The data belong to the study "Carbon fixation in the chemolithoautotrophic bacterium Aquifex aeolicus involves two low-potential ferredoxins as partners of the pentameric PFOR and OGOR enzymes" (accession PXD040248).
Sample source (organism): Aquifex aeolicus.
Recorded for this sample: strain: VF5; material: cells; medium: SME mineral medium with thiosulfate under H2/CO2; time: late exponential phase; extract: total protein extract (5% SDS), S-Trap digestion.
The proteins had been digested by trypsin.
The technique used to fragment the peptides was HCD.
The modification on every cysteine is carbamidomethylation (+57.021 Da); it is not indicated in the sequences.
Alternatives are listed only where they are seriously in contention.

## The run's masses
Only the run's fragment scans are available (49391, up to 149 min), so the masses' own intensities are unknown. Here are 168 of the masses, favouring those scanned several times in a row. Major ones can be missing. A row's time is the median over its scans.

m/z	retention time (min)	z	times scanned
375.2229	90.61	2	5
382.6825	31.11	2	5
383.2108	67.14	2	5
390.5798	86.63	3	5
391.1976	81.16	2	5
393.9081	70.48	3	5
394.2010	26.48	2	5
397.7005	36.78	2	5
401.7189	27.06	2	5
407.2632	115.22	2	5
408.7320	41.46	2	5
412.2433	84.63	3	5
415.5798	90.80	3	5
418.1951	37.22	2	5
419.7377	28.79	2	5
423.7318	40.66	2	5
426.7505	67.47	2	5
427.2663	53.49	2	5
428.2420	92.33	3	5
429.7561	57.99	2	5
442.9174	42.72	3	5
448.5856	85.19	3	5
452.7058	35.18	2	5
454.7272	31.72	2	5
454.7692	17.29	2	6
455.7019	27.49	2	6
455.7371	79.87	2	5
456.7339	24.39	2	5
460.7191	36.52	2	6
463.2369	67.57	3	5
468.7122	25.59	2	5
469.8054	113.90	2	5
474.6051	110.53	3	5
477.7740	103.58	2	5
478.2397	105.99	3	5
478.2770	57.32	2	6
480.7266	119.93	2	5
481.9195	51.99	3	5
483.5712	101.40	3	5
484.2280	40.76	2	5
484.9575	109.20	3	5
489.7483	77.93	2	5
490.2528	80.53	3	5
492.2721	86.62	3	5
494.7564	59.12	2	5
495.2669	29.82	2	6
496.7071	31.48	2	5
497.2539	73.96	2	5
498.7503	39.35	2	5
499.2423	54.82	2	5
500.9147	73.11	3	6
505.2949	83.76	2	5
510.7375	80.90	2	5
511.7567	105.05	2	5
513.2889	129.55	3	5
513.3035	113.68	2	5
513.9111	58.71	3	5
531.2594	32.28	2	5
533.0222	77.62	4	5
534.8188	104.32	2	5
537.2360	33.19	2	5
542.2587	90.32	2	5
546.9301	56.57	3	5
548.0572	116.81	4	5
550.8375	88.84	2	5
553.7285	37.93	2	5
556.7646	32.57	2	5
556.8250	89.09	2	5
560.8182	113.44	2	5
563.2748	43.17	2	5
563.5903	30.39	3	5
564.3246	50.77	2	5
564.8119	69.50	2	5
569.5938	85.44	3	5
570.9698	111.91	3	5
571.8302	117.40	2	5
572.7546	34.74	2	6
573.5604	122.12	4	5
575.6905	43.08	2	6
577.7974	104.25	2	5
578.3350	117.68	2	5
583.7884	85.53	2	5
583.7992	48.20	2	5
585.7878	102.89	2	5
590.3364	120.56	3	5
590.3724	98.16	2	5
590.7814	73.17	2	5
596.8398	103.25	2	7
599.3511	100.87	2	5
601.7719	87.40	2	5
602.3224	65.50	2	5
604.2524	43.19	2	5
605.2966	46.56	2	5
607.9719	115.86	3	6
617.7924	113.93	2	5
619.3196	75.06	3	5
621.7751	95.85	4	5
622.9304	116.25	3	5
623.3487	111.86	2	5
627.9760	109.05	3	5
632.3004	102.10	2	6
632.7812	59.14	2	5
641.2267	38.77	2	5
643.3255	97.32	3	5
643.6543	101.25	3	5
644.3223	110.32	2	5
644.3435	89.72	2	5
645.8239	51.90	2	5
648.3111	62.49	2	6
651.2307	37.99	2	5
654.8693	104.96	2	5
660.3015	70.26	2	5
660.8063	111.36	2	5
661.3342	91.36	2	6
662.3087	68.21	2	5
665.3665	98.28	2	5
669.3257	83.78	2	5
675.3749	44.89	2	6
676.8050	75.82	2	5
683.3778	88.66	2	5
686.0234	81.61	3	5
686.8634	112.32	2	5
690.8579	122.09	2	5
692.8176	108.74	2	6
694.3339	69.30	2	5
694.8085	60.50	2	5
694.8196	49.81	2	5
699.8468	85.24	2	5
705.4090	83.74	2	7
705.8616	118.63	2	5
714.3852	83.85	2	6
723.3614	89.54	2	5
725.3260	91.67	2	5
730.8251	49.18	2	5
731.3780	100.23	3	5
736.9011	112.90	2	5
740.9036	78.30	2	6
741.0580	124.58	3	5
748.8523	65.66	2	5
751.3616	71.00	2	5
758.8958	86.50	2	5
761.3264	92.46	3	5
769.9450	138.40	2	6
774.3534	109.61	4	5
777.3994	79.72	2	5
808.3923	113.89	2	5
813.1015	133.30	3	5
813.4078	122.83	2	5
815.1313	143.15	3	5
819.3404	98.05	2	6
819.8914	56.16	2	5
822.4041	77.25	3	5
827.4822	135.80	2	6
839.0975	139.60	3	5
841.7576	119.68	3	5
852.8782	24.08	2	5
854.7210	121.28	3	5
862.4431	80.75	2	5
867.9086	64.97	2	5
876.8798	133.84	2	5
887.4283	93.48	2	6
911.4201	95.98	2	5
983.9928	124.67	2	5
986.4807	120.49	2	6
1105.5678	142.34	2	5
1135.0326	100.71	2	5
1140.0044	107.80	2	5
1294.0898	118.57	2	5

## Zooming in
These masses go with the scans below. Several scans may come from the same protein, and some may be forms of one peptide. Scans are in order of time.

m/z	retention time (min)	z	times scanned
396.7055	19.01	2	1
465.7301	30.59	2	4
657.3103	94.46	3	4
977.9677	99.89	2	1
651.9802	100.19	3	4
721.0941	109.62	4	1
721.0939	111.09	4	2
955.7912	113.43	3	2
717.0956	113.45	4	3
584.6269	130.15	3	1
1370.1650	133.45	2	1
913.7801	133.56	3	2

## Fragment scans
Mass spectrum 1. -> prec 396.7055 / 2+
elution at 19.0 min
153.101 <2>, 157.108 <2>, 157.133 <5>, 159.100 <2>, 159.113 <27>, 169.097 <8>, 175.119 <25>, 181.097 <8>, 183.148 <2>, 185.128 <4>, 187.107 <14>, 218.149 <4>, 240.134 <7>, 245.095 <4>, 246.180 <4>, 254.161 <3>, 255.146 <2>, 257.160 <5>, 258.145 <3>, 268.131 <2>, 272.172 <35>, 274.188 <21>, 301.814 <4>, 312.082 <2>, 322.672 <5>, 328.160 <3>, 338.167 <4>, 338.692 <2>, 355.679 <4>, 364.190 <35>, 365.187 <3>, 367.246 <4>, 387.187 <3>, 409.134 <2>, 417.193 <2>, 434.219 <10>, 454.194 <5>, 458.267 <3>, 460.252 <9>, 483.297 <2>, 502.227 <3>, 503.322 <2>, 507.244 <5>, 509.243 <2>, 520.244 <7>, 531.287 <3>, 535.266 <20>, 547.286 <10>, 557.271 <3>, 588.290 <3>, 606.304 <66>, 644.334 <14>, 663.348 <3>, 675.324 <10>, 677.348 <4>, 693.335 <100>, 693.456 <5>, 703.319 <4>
Proposed sequence: VSATCVR (0.99)
Marked peaks:
m/z 693.335: y6
m/z 606.304: y5
m/z 159.113: a2
m/z 175.119: y1
m/z 274.188: y2
m/z 535.266: y4
m/z 187.107: b2
m/z 675.324: y6-H2O
m/z 434.219: y3
m/z 169.097: b2-H2O
m/z 240.134: b3-H2O
m/z 257.160: y2-NH3
m/z 338.167: y6-H2O 2+
m/z 258.145: b3
m/z 588.290: y5-H2O
m/z 417.193: y3-NH3
m/z 157.108: y1-H2O

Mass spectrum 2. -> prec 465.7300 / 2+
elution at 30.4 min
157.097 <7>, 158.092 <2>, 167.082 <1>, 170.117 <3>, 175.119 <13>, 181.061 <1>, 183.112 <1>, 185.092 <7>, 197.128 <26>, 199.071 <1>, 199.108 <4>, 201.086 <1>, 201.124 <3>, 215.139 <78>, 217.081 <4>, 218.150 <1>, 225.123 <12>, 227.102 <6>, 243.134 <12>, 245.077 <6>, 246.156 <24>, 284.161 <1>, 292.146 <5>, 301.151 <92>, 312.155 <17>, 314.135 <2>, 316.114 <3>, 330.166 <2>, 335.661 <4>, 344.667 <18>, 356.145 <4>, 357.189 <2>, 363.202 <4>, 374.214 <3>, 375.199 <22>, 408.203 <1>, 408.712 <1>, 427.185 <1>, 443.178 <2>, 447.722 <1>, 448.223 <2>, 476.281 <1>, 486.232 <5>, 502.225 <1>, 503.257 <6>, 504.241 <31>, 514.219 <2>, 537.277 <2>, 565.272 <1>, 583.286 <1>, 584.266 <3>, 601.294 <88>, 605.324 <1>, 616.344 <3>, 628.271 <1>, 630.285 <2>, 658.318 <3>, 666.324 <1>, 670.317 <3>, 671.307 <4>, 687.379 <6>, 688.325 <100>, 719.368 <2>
Proposed sequence: EISPEEAR (0.99)
Marked peaks:
m/z 688.325: y6
m/z 301.151: y5 2+
m/z 601.294: y5
m/z 215.139: a2
m/z 504.241: y4
m/z 246.156: y2
m/z 375.199: y3
m/z 344.667: y6 2+
m/z 312.155: b3-H2O
m/z 175.119: y1
m/z 225.123: b2-H2O
m/z 243.134: b2
m/z 185.092: int. SP
m/z 157.097: int. SP-CO
m/z 227.102: int. PE
m/z 486.232: y4-H2O
m/z 292.146: y5-H2O 2+
m/z 356.145: int. PEE
m/z 335.661: y6-H2O 2+
m/z 199.108: int. PE-CO
m/z 584.266: y5-NH3
m/z 670.317: y6-H2O
m/z 201.124: int. IS
m/z 357.189: y3-H2O
m/z 314.135: int. SPE
m/z 443.178: int. SPEE
m/z 330.166: b3
m/z 158.092: y1-NH3
m/z 583.286: y5-H2O
m/z 183.112: int. IS-H2O
m/z 201.086: int. EA
m/z 427.185: int. PEEA
m/z 167.082: int. SP-H2O

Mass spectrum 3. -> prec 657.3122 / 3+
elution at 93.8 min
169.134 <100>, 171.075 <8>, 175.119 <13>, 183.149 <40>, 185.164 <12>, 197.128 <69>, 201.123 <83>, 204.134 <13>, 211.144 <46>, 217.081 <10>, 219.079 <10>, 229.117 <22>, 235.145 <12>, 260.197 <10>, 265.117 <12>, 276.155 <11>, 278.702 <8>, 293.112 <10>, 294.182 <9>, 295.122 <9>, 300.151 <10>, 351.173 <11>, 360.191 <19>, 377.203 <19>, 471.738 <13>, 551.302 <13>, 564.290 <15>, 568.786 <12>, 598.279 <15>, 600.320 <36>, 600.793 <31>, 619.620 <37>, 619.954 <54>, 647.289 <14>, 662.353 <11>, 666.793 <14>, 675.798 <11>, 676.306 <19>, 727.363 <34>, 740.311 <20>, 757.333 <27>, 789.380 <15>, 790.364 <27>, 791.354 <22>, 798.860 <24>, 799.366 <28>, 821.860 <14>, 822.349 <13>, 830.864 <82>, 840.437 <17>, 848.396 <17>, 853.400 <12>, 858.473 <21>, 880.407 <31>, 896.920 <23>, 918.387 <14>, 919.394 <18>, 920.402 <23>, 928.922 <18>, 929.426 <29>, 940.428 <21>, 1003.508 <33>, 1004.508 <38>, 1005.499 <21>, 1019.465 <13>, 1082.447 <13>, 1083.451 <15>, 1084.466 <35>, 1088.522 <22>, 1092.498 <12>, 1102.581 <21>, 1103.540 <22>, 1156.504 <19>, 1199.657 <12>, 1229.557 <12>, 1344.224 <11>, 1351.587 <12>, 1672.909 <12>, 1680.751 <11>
Proposed sequence: IPVFYGHSESISM(+15.99)ETEK (0.99)
Marked peaks:
m/z 830.864: y14 2+
m/z 619.954: y16 3+ isotope
m/z 211.144: b2
m/z 183.149: a2
m/z 619.620: y16 3+
m/z 880.407: y15 2+
m/z 929.426: y16 2+ isotope
m/z 799.366: y14-CH4SO 2+ isotope
m/z 757.333: y13 2+
m/z 798.860: y14-CH4SO 2+
m/z 920.402: y16-NH3 2+
m/z 896.920: y16-CH4SO 2+
m/z 940.428: y8
m/z 740.311: y6
m/z 377.203: y3
m/z 1156.504: y10
m/z 928.922: y16 2+
m/z 848.396: y15-CH4SO 2+
m/z 647.289: y11 2+
m/z 666.793: y12-H2O 2+
m/z 821.860: y14-H2O 2+
m/z 822.349: y14-NH3 2+
m/z 853.400: y7
m/z 675.798: y12 2+
m/z 276.155: y2

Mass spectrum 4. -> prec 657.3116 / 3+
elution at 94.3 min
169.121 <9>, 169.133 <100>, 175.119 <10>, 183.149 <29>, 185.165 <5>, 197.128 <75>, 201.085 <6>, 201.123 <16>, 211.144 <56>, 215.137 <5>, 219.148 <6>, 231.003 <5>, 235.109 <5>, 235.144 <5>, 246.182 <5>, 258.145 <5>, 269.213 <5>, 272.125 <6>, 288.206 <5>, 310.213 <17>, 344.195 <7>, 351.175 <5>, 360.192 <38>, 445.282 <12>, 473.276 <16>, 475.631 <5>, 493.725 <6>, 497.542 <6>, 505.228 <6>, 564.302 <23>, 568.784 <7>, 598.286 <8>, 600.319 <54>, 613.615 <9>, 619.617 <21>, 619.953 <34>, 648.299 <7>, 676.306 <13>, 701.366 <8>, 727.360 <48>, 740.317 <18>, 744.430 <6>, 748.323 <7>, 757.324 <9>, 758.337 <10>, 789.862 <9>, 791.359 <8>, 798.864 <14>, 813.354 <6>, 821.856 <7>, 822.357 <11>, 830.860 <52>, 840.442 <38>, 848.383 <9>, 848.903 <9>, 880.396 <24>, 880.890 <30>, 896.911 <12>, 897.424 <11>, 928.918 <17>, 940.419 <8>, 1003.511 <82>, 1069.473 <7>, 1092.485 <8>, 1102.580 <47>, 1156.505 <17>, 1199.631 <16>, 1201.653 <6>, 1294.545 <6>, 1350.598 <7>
Same precursor as scan 3 and at about the same time. The peaks in common include that scan's y6, y8, y10, y13 2+, y14 2+, y15 2+, y16 2+ and y16 3+.
Proposed sequence: IPVFYGHSESISM(+15.99)ETEK (0.99)
Marked peaks:
m/z 211.144: b2
m/z 830.860: y14 2+
m/z 619.953: y16 3+ isotope
m/z 880.890: y15 2+ isotope
m/z 183.149: a2
m/z 880.396: y15 2+
m/z 619.617: y16 3+
m/z 740.317: y6
m/z 1156.505: y10
m/z 310.213: b3
m/z 928.918: y16 2+
m/z 798.864: y14-CH4SO 2+
m/z 822.357: y14-NH3 2+
m/z 757.324: y13 2+
m/z 940.419: y8
m/z 1350.598: y12
m/z 821.856: y14-H2O 2+
m/z 1069.473: y9
m/z 748.323: y13-H2O 2+
m/z 344.195: int. PVF
m/z 258.145: y2-H2O

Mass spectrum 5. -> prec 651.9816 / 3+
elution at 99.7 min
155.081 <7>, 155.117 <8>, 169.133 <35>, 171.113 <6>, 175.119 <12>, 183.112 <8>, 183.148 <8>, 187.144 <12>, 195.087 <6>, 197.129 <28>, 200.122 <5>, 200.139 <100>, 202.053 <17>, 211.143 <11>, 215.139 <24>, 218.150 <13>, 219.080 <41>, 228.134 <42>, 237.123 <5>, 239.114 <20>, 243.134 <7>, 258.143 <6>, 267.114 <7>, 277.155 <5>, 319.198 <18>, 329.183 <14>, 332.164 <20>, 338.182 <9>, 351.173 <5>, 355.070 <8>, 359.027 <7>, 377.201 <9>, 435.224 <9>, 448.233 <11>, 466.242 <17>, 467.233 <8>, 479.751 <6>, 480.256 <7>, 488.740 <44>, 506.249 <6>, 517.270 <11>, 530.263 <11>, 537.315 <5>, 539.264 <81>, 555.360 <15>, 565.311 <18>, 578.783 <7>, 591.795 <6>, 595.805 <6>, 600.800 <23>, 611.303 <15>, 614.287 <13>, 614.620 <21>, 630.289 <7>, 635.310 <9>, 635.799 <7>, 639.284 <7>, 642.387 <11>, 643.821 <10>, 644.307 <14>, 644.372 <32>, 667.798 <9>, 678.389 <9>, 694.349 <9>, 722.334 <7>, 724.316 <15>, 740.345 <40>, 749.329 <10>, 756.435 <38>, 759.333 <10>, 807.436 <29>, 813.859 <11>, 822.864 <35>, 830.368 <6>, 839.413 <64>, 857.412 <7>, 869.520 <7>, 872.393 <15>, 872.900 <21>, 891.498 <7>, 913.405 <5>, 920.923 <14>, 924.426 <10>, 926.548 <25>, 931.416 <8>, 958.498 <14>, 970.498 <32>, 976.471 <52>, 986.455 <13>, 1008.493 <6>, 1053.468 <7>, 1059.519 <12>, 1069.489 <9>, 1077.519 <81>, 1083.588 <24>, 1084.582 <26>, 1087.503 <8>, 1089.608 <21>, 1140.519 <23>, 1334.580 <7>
Against scan 4, the neutral mass is about 15.99 Da lighter. Recurring here: that scan's b2. Moved by the same mass: that scan's y6 to 724.316, y8 to 924.426, y9 to 1053.468, y10 to 1140.519, y12 to 1334.580.
Proposed sequence: IPVFYGHSESISMETEK (0.90)
Marked peaks:
m/z 822.864: y14 2+
m/z 1140.519: y10
m/z 614.620: y16 3+ isotope
m/z 872.900: y15 2+ isotope
m/z 872.393: y15 2+
m/z 724.316: y6
m/z 920.923: y16 2+
m/z 614.287: y16 3+
m/z 813.859: y14-H2O 2+
m/z 211.143: b2
m/z 924.426: y8
m/z 749.329: y13 2+
m/z 377.201: y3
m/z 667.798: y12 2+
m/z 183.148: a2
m/z 639.284: y11 2+
m/z 630.289: y11-H2O 2+
m/z 1053.468: y9
m/z 1334.580: y12
m/z 258.143: y2-H2O
m/z 506.249: y4
Further peaks fit a co-eluting peptide: AM(+15.99)IYYPLTTGR, 2+, precursor 651.33. Ions: y1 175.119, b2 219.080, b3 332.164, y6 644.372, y7 807.436, y8 970.498

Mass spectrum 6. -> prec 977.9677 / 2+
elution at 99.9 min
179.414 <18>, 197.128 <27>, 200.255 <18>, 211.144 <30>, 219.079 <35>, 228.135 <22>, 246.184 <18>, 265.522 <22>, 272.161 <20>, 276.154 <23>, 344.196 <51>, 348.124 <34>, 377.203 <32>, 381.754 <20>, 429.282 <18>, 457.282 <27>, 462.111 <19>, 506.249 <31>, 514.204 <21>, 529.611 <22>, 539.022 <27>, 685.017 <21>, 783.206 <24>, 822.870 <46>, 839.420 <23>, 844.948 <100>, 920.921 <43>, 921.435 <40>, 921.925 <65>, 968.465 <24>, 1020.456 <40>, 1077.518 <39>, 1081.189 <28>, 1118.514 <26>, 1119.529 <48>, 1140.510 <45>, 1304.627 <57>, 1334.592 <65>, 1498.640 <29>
Proposed sequence: IPVFYGHSESISMETEK as its M+1 isotope (0.99)
Marked peaks:
m/z 1334.592: y12
m/z 344.196: int. PVF
m/z 822.870: y14 2+
m/z 1140.510: y10
m/z 920.921: y16 2+
m/z 348.124: int. SME
m/z 377.203: y3
m/z 506.249: y4
m/z 211.144: b2
m/z 457.282: b4
m/z 968.465: precursor-H2O 2+
m/z 276.154: y2

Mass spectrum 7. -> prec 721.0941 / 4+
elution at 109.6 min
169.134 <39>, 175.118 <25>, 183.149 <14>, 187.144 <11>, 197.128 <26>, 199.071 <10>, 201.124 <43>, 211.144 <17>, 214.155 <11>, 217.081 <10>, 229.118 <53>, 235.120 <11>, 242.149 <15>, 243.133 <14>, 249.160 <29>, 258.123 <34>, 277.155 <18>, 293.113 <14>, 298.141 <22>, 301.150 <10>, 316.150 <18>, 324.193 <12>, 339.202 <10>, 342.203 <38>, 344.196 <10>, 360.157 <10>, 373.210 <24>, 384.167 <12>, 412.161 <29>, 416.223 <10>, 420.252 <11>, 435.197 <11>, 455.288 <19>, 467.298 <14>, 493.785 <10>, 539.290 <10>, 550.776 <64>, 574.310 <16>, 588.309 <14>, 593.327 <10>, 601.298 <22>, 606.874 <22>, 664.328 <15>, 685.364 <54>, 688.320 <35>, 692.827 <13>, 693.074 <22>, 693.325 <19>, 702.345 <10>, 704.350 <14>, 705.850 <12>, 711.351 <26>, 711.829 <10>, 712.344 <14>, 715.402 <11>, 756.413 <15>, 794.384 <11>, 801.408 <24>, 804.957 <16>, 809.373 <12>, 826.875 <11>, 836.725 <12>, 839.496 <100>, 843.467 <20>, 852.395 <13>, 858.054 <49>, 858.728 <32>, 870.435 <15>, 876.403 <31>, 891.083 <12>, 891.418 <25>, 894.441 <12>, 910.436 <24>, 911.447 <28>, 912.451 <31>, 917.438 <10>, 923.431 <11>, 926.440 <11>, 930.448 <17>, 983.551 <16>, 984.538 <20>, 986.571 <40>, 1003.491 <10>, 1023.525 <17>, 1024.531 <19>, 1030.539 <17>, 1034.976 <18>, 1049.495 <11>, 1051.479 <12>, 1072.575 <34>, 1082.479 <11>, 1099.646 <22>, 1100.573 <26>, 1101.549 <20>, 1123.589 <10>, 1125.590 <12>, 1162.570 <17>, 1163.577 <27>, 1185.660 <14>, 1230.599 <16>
Against scan 2, the neutral mass is about 1950.90 Da heavier. Recurring here: scan 2's y1, y5, y5 2+ and y6.
Proposed sequence: IPVFYGHSESISM(+15.99)ETEKEISPEEAR (0.90)
Marked peaks:
m/z 858.054: y22 3+
m/z 688.320: y6
m/z 912.451: y8-H2O
m/z 891.418: y23 3+ isotope
m/z 175.118: y1
m/z 801.408: y7
m/z 601.298: y5
m/z 693.074: y24 4+ isotope
m/z 693.325: y24 4+ 2nd isotope
m/z 211.144: b2
m/z 930.448: y8
m/z 1230.599: b11
m/z 183.149: a2
m/z 692.827: y24 4+
m/z 891.083: y23 3+
m/z 894.441: y16-CH4SO 2+
m/z 923.431: y24 3+
m/z 926.440: y16 2+
m/z 917.438: y16-H2O 2+
m/z 301.150: y5 2+
Further peaks fit a co-eluting peptide: EVILFPQLKPEK, 2+, precursor 720.93. Ions: b2 229.118, b3 342.203, y3 373.210, b4 455.288, y7 839.496, y8 986.571, y9 1099.646

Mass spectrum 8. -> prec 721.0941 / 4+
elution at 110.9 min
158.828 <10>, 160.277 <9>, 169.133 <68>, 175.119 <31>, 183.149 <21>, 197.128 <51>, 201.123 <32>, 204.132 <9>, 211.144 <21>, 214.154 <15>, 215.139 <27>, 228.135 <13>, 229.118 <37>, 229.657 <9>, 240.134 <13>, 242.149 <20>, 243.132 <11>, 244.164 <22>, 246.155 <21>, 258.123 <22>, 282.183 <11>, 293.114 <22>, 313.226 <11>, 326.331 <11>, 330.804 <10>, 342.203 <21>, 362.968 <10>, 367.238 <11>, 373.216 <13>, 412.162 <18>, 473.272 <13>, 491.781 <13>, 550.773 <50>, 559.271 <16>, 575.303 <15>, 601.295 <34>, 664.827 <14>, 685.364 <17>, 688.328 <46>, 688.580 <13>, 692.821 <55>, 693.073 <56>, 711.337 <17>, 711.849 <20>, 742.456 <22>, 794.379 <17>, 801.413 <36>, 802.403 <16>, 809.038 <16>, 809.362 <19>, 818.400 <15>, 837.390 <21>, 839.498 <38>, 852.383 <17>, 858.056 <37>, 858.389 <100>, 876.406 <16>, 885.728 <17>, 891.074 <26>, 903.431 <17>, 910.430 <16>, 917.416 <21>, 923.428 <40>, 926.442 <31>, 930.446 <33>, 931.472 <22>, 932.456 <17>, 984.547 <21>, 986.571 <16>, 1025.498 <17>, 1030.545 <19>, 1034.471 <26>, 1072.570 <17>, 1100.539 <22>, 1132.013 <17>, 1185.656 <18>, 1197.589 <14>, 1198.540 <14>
The same precursor as scan 7. Shared peaks include that scan's y6, y7, y8, y16 2+, y22 3+, y23 3+, y24 3+ and y24 4+.
Proposed sequence: IPVFYGHSESISM(+15.99)ETEKEISPEEAR (0.99)
Marked peaks:
m/z 858.389: y22 3+ isotope
m/z 693.073: y24 4+ isotope
m/z 692.821: y24 4+
m/z 688.328: y6
m/z 923.428: y24 3+
m/z 858.056: y22 3+
m/z 801.413: y7
m/z 601.295: y5
m/z 930.446: y8
m/z 926.442: y16 2+
m/z 175.119: y1
m/z 891.074: y23 3+
m/z 1034.471: y18 2+
m/z 917.416: y16-H2O 2+
m/z 183.149: a2
m/z 246.155: y2
m/z 211.144: b2
m/z 1132.013: b20-H2O 2+
m/z 559.271: b10 2+
m/z 809.038: y21 3+

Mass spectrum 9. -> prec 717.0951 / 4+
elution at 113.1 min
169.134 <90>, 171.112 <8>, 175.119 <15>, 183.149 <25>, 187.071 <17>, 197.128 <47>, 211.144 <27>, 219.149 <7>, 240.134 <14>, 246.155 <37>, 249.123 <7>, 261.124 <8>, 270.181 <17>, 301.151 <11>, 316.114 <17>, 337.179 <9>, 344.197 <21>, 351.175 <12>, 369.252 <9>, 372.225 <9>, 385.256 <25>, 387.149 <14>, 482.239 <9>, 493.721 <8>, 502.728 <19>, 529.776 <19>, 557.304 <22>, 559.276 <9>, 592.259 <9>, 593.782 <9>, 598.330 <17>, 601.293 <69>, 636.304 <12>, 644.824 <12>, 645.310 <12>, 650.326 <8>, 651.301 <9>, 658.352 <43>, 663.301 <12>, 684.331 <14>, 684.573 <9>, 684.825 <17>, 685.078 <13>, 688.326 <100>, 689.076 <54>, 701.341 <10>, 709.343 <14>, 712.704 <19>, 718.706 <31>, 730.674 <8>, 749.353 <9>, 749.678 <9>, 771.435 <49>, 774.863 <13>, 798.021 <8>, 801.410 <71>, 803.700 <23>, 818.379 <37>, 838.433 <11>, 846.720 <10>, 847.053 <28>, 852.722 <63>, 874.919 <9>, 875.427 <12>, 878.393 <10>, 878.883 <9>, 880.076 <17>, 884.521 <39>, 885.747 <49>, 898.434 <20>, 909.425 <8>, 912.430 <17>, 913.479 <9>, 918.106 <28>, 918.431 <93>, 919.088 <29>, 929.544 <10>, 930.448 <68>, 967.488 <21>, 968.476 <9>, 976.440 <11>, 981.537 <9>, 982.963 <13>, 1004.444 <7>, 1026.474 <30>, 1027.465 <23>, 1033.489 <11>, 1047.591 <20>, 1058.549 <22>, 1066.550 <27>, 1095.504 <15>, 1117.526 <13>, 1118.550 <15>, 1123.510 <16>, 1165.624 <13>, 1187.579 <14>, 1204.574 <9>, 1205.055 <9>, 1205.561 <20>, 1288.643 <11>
Compared with scan 7, this peptide measures about 16.00 Da lighter. The peaks in common include that scan's b2, y1, y5, y5 2+, y6, y7 and y8. Shifted by that mass, divided by the ion's charge: scan 7's y16 2+ to 918.431, y22 3+ to 852.722, y23 3+ to 885.747, y24 3+ to 918.106.
Proposed sequence: IPVFYGHSESISMETEKEISPEEAR (0.99)
Marked peaks:
m/z 688.326: y6
m/z 918.431: y16 2+
m/z 169.134: int. PV-CO
m/z 801.410: y7
m/z 601.293: y5
m/z 930.448: y8
m/z 852.722: y22 3+
m/z 885.747: y23 3+
m/z 197.128: int. PV
m/z 246.155: y2
m/z 818.379: y14 2+
m/z 1026.474: y18 2+
m/z 918.106: y24 3+
m/z 211.144: b2
m/z 183.149: a2
m/z 803.700: y21 3+
m/z 1058.549: y9
m/z 344.197: int. PVF
m/z 1205.561: y21 2+ isotope
m/z 529.776: y9 2+
m/z 912.430: y8-H2O
m/z 1123.510: y20 2+
m/z 175.119: y1
m/z 709.343: y12 2+
m/z 1187.579: y10
m/z 774.863: y13 2+
m/z 982.963: y17 2+
m/z 1117.526: b10
m/z 644.824: y11 2+
m/z 636.304: y11-NH3 2+
m/z 875.427: y15 2+ isotope
m/z 1288.643: y11
m/z 301.151: y5 2+
m/z 701.341: int. PVFYGH
m/z 559.276: b10 2+
m/z 874.919: y15 2+
m/z 1205.055: y21 2+
m/z 749.353: y20 3+
m/z 909.425: y16-H2O 2+
m/z 650.326: b12-H2O 2+
Further peaks fit a co-eluting peptide: ADEAYLITGDPIR, 2+, precursor 717.37. Ions: b2 187.071, b3 316.114, y3 385.256, b4 387.149, y5 557.304, y6 658.352, b6 663.301, y7 771.435, y8 884.521

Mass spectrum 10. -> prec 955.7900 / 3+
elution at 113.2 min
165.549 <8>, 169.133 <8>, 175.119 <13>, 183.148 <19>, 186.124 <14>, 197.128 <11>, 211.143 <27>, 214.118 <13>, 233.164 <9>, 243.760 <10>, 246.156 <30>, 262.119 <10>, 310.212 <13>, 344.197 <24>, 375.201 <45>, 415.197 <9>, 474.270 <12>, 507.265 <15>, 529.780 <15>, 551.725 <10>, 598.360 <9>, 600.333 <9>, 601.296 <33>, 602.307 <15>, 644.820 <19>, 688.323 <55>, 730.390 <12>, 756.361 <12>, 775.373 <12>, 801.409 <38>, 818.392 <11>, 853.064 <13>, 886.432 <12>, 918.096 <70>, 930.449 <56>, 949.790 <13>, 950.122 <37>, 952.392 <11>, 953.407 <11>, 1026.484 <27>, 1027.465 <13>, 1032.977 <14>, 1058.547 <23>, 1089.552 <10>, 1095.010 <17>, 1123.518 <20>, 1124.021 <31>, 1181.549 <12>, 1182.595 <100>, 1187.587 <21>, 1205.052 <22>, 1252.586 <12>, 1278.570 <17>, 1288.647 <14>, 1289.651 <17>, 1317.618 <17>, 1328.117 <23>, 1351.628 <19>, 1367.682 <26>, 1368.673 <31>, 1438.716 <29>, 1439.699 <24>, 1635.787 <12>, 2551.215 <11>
Same neutral mass as scan 9, in a different charge state and at about the same time. The peaks in common include scan 9's y10, y11, y11 2+, y14 2+, y18 2+, y20 2+, y21 2+ and y24 3+.
Proposed sequence: IPVFYGHSESISMETEKEISPEEAR (0.99)
Marked peaks:
m/z 918.096: y24 3+
m/z 930.449: y8
m/z 688.323: y6
m/z 375.201: y3
m/z 801.409: y7
m/z 950.122: precursor-NH3 3+
m/z 601.296: y5
m/z 1124.021: b20-H2O 2+
m/z 246.156: y2
m/z 1026.484: y18 2+
m/z 211.143: b2
m/z 344.197: int. PVF
m/z 1328.117: y23 2+
m/z 1058.547: y9
m/z 1205.052: y21 2+
m/z 1187.587: y10
m/z 1123.518: y20 2+
m/z 183.148: a2
m/z 644.820: y11 2+
m/z 1278.570: y22 2+
m/z 1095.010: y19 2+
m/z 1289.651: y11 isotope
m/z 529.780: y9 2+
m/z 1288.647: y11
m/z 1032.977: b18 2+
m/z 175.119: y1
m/z 949.790: precursor-H2O 3+
m/z 310.212: b3
m/z 1181.549: b21 2+
m/z 818.392: y14 2+
m/z 197.128: int. PV
m/z 169.133: int. PV-CO
Further peaks fit a co-eluting peptide: IFNVAGQPIDEQGPVEAK, 2+, precursor 956.49. Ions: b4 474.270, y6 600.333, b7 730.390, y11 1182.595, y13 1367.682, y14 1438.716

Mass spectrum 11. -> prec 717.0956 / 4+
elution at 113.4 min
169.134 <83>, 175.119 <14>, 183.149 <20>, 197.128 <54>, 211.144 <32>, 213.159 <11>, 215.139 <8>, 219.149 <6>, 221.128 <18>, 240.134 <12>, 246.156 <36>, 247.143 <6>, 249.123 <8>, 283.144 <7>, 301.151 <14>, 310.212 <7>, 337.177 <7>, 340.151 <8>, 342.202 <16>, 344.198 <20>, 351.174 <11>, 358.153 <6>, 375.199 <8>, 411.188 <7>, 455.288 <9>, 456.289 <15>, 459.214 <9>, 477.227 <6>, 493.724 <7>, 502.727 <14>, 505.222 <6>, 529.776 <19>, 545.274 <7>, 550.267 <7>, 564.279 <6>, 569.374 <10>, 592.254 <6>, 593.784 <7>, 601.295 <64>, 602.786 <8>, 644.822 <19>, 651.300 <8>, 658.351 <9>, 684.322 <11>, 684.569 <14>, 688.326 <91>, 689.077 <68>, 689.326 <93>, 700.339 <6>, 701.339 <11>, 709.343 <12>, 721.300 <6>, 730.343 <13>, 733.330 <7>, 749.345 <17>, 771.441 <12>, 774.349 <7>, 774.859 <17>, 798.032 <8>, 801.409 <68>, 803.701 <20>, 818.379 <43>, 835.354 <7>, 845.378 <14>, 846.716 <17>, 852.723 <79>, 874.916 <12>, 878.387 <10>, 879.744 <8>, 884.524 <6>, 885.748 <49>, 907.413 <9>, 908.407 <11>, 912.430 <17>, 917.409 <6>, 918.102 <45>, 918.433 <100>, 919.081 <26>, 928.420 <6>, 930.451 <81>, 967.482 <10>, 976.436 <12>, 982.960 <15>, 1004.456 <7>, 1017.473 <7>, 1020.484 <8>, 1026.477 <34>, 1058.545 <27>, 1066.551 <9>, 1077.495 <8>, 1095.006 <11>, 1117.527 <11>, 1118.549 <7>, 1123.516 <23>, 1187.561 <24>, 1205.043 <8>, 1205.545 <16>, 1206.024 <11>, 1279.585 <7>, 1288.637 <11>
The same precursor as scan 9 and at about the same time. The peaks in common include scan 9's y18 2+, y20 2+, y20 3+, y21 2+, y21 3+, y22 3+, y23 3+ and y24 3+.
Proposed sequence: IPVFYGHSESISMETEKEISPEEAR (0.99)
Marked peaks:
m/z 918.433: y16 2+
m/z 688.326: y6
m/z 169.134: int. PV-CO
m/z 930.451: y8
m/z 852.723: y22 3+
m/z 801.409: y7
m/z 601.295: y5
m/z 197.128: int. PV
m/z 885.748: y23 3+
m/z 918.102: y24 3+
m/z 818.379: y14 2+
m/z 246.156: y2
m/z 1026.477: y18 2+
m/z 211.144: b2
m/z 1058.545: y9
m/z 1123.516: y20 2+
m/z 344.198: int. PVF
m/z 183.149: a2
m/z 803.701: y21 3+
m/z 529.776: y9 2+
m/z 644.822: y11 2+
m/z 749.345: y20 3+
m/z 774.859: y13 2+
m/z 1205.545: y21 2+ isotope
m/z 982.960: y17 2+
m/z 301.151: y5 2+
m/z 175.119: y1
m/z 730.343: y19 3+
m/z 874.916: y15 2+
m/z 709.343: y12 2+
m/z 1095.006: y19 2+
m/z 1288.637: y11
m/z 701.339: int. PVFYGH
m/z 1117.527: b10
m/z 1205.043: y21 2+
m/z 375.199: y3
m/z 1017.473: y18-H2O 2+
m/z 310.212: b3
m/z 550.267: b10-H2O 2+
m/z 564.279: int. PVFYG
m/z 247.143: int. VF
m/z 505.222: int. FYGH
m/z 219.149: int. VF-CO
m/z 700.339: y12-H2O 2+
m/z 358.153: int. YGH

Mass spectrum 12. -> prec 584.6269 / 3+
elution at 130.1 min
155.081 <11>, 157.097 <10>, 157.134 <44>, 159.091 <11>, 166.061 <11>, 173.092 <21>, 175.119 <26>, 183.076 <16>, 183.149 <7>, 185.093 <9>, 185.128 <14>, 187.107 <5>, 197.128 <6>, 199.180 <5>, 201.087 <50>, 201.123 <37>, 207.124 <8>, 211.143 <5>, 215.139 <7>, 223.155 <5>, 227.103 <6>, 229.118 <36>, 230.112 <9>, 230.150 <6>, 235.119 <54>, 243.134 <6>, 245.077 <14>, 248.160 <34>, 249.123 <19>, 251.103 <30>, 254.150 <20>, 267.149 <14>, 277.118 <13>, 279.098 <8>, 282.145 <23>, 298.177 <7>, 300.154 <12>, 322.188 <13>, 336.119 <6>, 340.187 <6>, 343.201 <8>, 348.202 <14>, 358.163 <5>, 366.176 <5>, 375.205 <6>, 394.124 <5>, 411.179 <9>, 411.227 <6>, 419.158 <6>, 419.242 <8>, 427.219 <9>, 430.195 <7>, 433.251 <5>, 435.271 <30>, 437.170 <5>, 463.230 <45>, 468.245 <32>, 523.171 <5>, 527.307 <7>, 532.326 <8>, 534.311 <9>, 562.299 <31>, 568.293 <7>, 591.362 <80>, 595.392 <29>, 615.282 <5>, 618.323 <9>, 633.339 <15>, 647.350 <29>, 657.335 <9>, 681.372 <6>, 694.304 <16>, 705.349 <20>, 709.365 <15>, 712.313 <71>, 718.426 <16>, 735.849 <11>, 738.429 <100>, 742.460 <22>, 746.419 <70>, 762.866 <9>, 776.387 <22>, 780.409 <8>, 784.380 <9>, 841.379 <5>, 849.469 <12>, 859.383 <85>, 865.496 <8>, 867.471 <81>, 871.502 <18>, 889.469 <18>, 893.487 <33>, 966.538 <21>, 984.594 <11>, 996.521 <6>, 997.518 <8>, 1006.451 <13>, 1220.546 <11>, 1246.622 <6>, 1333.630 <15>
Proposed sequence: ALPHIDVFFEDGYTK (0.99)
Marked peaks:
m/z 859.383: y7
m/z 712.313: y6
m/z 746.419: b7
m/z 463.230: int. PHID
m/z 157.134: a2
m/z 248.160: y2
m/z 893.487: b8
m/z 468.245: y4
m/z 562.299: int. PHIDV
m/z 647.350: b6
m/z 718.426: a7
m/z 694.304: y6-H2O
m/z 1333.630: y11
m/z 709.365: int. PHIDVF
m/z 185.128: b2
m/z 348.202: int. LPH
m/z 1006.451: y8
m/z 1220.546: y10
m/z 735.849: y12 2+
m/z 784.380: y13 2+
m/z 865.496: a8
m/z 532.326: b5
m/z 419.242: b4
m/z 430.195: y7 2+
m/z 411.227: y3
m/z 230.150: y2-H2O
m/z 336.119: int. DGY
m/z 437.170: int. DGYT
m/z 841.379: y7-H2O
m/z 366.176: int. HID

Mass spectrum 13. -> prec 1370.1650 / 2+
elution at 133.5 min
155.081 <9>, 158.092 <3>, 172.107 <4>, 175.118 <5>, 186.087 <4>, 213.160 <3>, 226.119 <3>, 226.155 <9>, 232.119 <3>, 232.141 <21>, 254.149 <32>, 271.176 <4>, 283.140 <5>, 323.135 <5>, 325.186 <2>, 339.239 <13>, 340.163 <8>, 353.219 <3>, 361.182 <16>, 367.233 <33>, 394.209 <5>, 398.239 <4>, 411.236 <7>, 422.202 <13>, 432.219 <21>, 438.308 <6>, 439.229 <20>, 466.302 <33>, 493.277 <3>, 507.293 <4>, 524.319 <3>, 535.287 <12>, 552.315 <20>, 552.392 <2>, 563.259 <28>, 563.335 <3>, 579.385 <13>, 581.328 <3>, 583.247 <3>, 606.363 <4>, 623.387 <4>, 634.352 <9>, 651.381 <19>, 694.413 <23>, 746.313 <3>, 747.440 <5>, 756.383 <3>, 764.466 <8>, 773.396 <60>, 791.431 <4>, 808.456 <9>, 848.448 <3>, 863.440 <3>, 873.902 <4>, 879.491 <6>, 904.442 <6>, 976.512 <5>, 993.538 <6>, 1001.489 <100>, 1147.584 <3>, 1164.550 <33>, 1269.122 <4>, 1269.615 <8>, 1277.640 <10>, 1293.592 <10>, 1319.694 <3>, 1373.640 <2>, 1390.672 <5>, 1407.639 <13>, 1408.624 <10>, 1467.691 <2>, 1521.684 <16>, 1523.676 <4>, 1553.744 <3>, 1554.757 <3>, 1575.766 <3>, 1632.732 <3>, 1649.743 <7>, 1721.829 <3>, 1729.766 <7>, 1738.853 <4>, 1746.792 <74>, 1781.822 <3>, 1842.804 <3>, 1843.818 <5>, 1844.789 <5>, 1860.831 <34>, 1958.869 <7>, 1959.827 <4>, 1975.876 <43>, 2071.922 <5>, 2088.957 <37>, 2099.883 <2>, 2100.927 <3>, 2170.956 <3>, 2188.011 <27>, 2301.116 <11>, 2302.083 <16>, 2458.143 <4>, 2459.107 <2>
Proposed sequence: NAPGVIVIDNPQNNEYPMPIMAEGR (0.99)
Marked peaks:
m/z 1001.489: y9
m/z 1746.792: y15
m/z 773.396: y7
m/z 1975.876: y17
m/z 2088.957: y18
m/z 1860.831: y16
m/z 367.233: int. PGVI
m/z 466.302: int. PGVIV
m/z 1164.550: y10
m/z 254.149: int. PGV
m/z 563.259: y5
m/z 2188.011: y19
m/z 232.141: y2
m/z 432.219: y4
m/z 439.229: b5
m/z 552.315: b6
m/z 651.381: b7
m/z 361.182: y3
m/z 1521.684: y13
m/z 1407.639: y12
m/z 422.202: b5-NH3
m/z 579.385: int. PGVIVI
m/z 535.287: b6-NH3
m/z 2301.116: y20
m/z 1293.592: y11
m/z 1277.640: y23 2+
m/z 155.081: int. PG
m/z 634.352: b7-NH3
m/z 764.466: b8
m/z 340.163: b4
m/z 1269.615: y23-NH3 2+ isotope
m/z 411.236: a5
m/z 1649.743: y14
m/z 1729.766: y15-NH3
m/z 879.491: b9
m/z 904.442: y8
m/z 993.538: b10
m/z 976.512: b10-NH3
m/z 1843.818: y16-NH3
m/z 175.118: y1
m/z 747.440: b8-NH3
m/z 2071.922: y18-NH3
m/z 283.140: b3
m/z 323.135: b4-NH3
m/z 1269.122: y23-NH3 2+
m/z 873.902: y15 2+
m/z 186.087: b2
m/z 1738.853: b16
m/z 623.387: a7
m/z 583.247: int. PQNNE
m/z 213.160: int. VI
m/z 158.092: a2
m/z 524.319: a6
m/z 1575.766: b15
m/z 226.119: int. PQ
m/z 1721.829: b16-NH3
m/z 746.313: int. PQNNEY
m/z 1632.732: y14-NH3
m/z 1842.804: y16-H2O
m/z 325.186: int. APGV

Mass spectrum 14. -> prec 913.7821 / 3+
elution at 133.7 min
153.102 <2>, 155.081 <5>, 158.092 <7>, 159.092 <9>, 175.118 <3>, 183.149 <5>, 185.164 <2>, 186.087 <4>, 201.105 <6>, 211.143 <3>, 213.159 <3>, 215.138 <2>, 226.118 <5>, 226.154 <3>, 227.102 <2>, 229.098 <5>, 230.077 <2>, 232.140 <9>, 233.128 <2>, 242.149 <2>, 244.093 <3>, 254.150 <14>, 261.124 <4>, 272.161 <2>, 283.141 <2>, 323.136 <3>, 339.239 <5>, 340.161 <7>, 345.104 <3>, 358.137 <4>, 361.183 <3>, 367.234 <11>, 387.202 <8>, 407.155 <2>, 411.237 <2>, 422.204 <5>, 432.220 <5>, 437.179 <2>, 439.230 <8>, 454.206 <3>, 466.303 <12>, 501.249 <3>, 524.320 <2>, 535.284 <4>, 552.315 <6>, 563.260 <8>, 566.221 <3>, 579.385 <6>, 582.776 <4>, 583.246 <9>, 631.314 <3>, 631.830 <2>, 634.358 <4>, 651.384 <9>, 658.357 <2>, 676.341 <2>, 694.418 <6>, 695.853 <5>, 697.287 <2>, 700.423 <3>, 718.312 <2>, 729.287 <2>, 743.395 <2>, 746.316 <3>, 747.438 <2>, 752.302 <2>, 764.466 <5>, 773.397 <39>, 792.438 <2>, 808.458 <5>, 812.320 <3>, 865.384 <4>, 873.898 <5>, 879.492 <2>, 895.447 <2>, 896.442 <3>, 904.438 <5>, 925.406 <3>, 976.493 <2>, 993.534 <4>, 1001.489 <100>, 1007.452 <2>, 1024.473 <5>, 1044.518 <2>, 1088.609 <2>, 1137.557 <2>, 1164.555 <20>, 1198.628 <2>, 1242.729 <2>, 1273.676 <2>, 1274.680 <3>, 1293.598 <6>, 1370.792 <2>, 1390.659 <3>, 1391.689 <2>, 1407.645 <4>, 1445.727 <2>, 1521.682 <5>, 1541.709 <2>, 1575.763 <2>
The same neutral mass as scan 13, in a different charge state and at about the same time. The peaks in common include scan 13's y7, y8, y9, y10, y11, y12, y13 and y15 2+.
Proposed sequence: NAPGVIVIDNPQNNEYPMPIMAEGR (0.99)
Marked peaks:
m/z 1001.489: y9
m/z 773.397: y7
m/z 1164.555: y10
m/z 254.150: int. PGV
m/z 466.303: int. PGVIV
m/z 367.234: int. PGVI
m/z 583.246: int. PQNNE
m/z 651.384: b7
m/z 232.140: y2
m/z 563.260: y5
m/z 439.230: b5
m/z 387.202: y7 2+
m/z 340.161: b4
m/z 158.092: a2
m/z 579.385: int. PGVIVI
m/z 552.315: b6
m/z 1293.598: y11
m/z 904.438: y8
m/z 764.466: b8
m/z 422.204: b5-NH3
m/z 873.898: y15 2+
m/z 155.081: int. PG
m/z 1521.682: y13
m/z 432.220: y4
m/z 183.149: int. PI-CO
m/z 226.118: int. PQ
m/z 358.137: int. NNE
m/z 1407.645: y12
m/z 634.358: b7-NH3
m/z 535.284: b6-NH3
m/z 993.534: b10
m/z 186.087: b2
m/z 865.384: y15-NH3 2+
m/z 582.776: y10 2+
m/z 261.124: int. YP
m/z 244.093: int. NE
m/z 213.159: int. VI
m/z 454.206: int. NPQN
m/z 361.183: y3
m/z 211.143: int. PI
m/z 175.118: y1
m/z 323.136: b4-NH3
m/z 501.249: y9 2+
m/z 1575.763: b15
m/z 230.077: int. DN
m/z 411.237: a5
m/z 524.320: a6
m/z 233.128: int. YP-CO
m/z 676.341: y6
m/z 879.492: b9
m/z 747.438: b8-NH3
m/z 185.164: int. VI-CO
m/z 283.141: b3
m/z 407.155: int. NEY

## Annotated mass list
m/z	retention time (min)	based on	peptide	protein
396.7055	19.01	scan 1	VSATCVR	asd
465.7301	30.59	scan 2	EISPEEAR	asd
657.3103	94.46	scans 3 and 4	IPVFYGHSESISM(+15.99)ETEK	asd
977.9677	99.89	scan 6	IPVFYGHSESISMETEK as its M+1 isotope	asd
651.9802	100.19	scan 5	IPVFYGHSESISMETEK	asd
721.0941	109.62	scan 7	IPVFYGHSESISM(+15.99)ETEKEISPEEAR	asd
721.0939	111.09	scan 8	IPVFYGHSESISM(+15.99)ETEKEISPEEAR	asd
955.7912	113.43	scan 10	IPVFYGHSESISMETEKEISPEEAR	asd
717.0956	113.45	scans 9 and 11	IPVFYGHSESISMETEKEISPEEAR	asd
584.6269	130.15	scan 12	ALPHIDVFFEDGYTK	asd
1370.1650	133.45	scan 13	NAPGVIVIDNPQNNEYPMPIMAEGR	asd
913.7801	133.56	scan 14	NAPGVIVIDNPQNNEYPMPIMAEGR	asd

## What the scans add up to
- Scans 1, 2, 3, 4, 5, 6, 7, 8, 9, 10, 11, 12, 13 and 14: 6 peptides of Aspartate-semialdehyde dehydrogenase (asd, O67716). These scans cover residues 198-212, 232-263 and 268-292 of its 340 residues.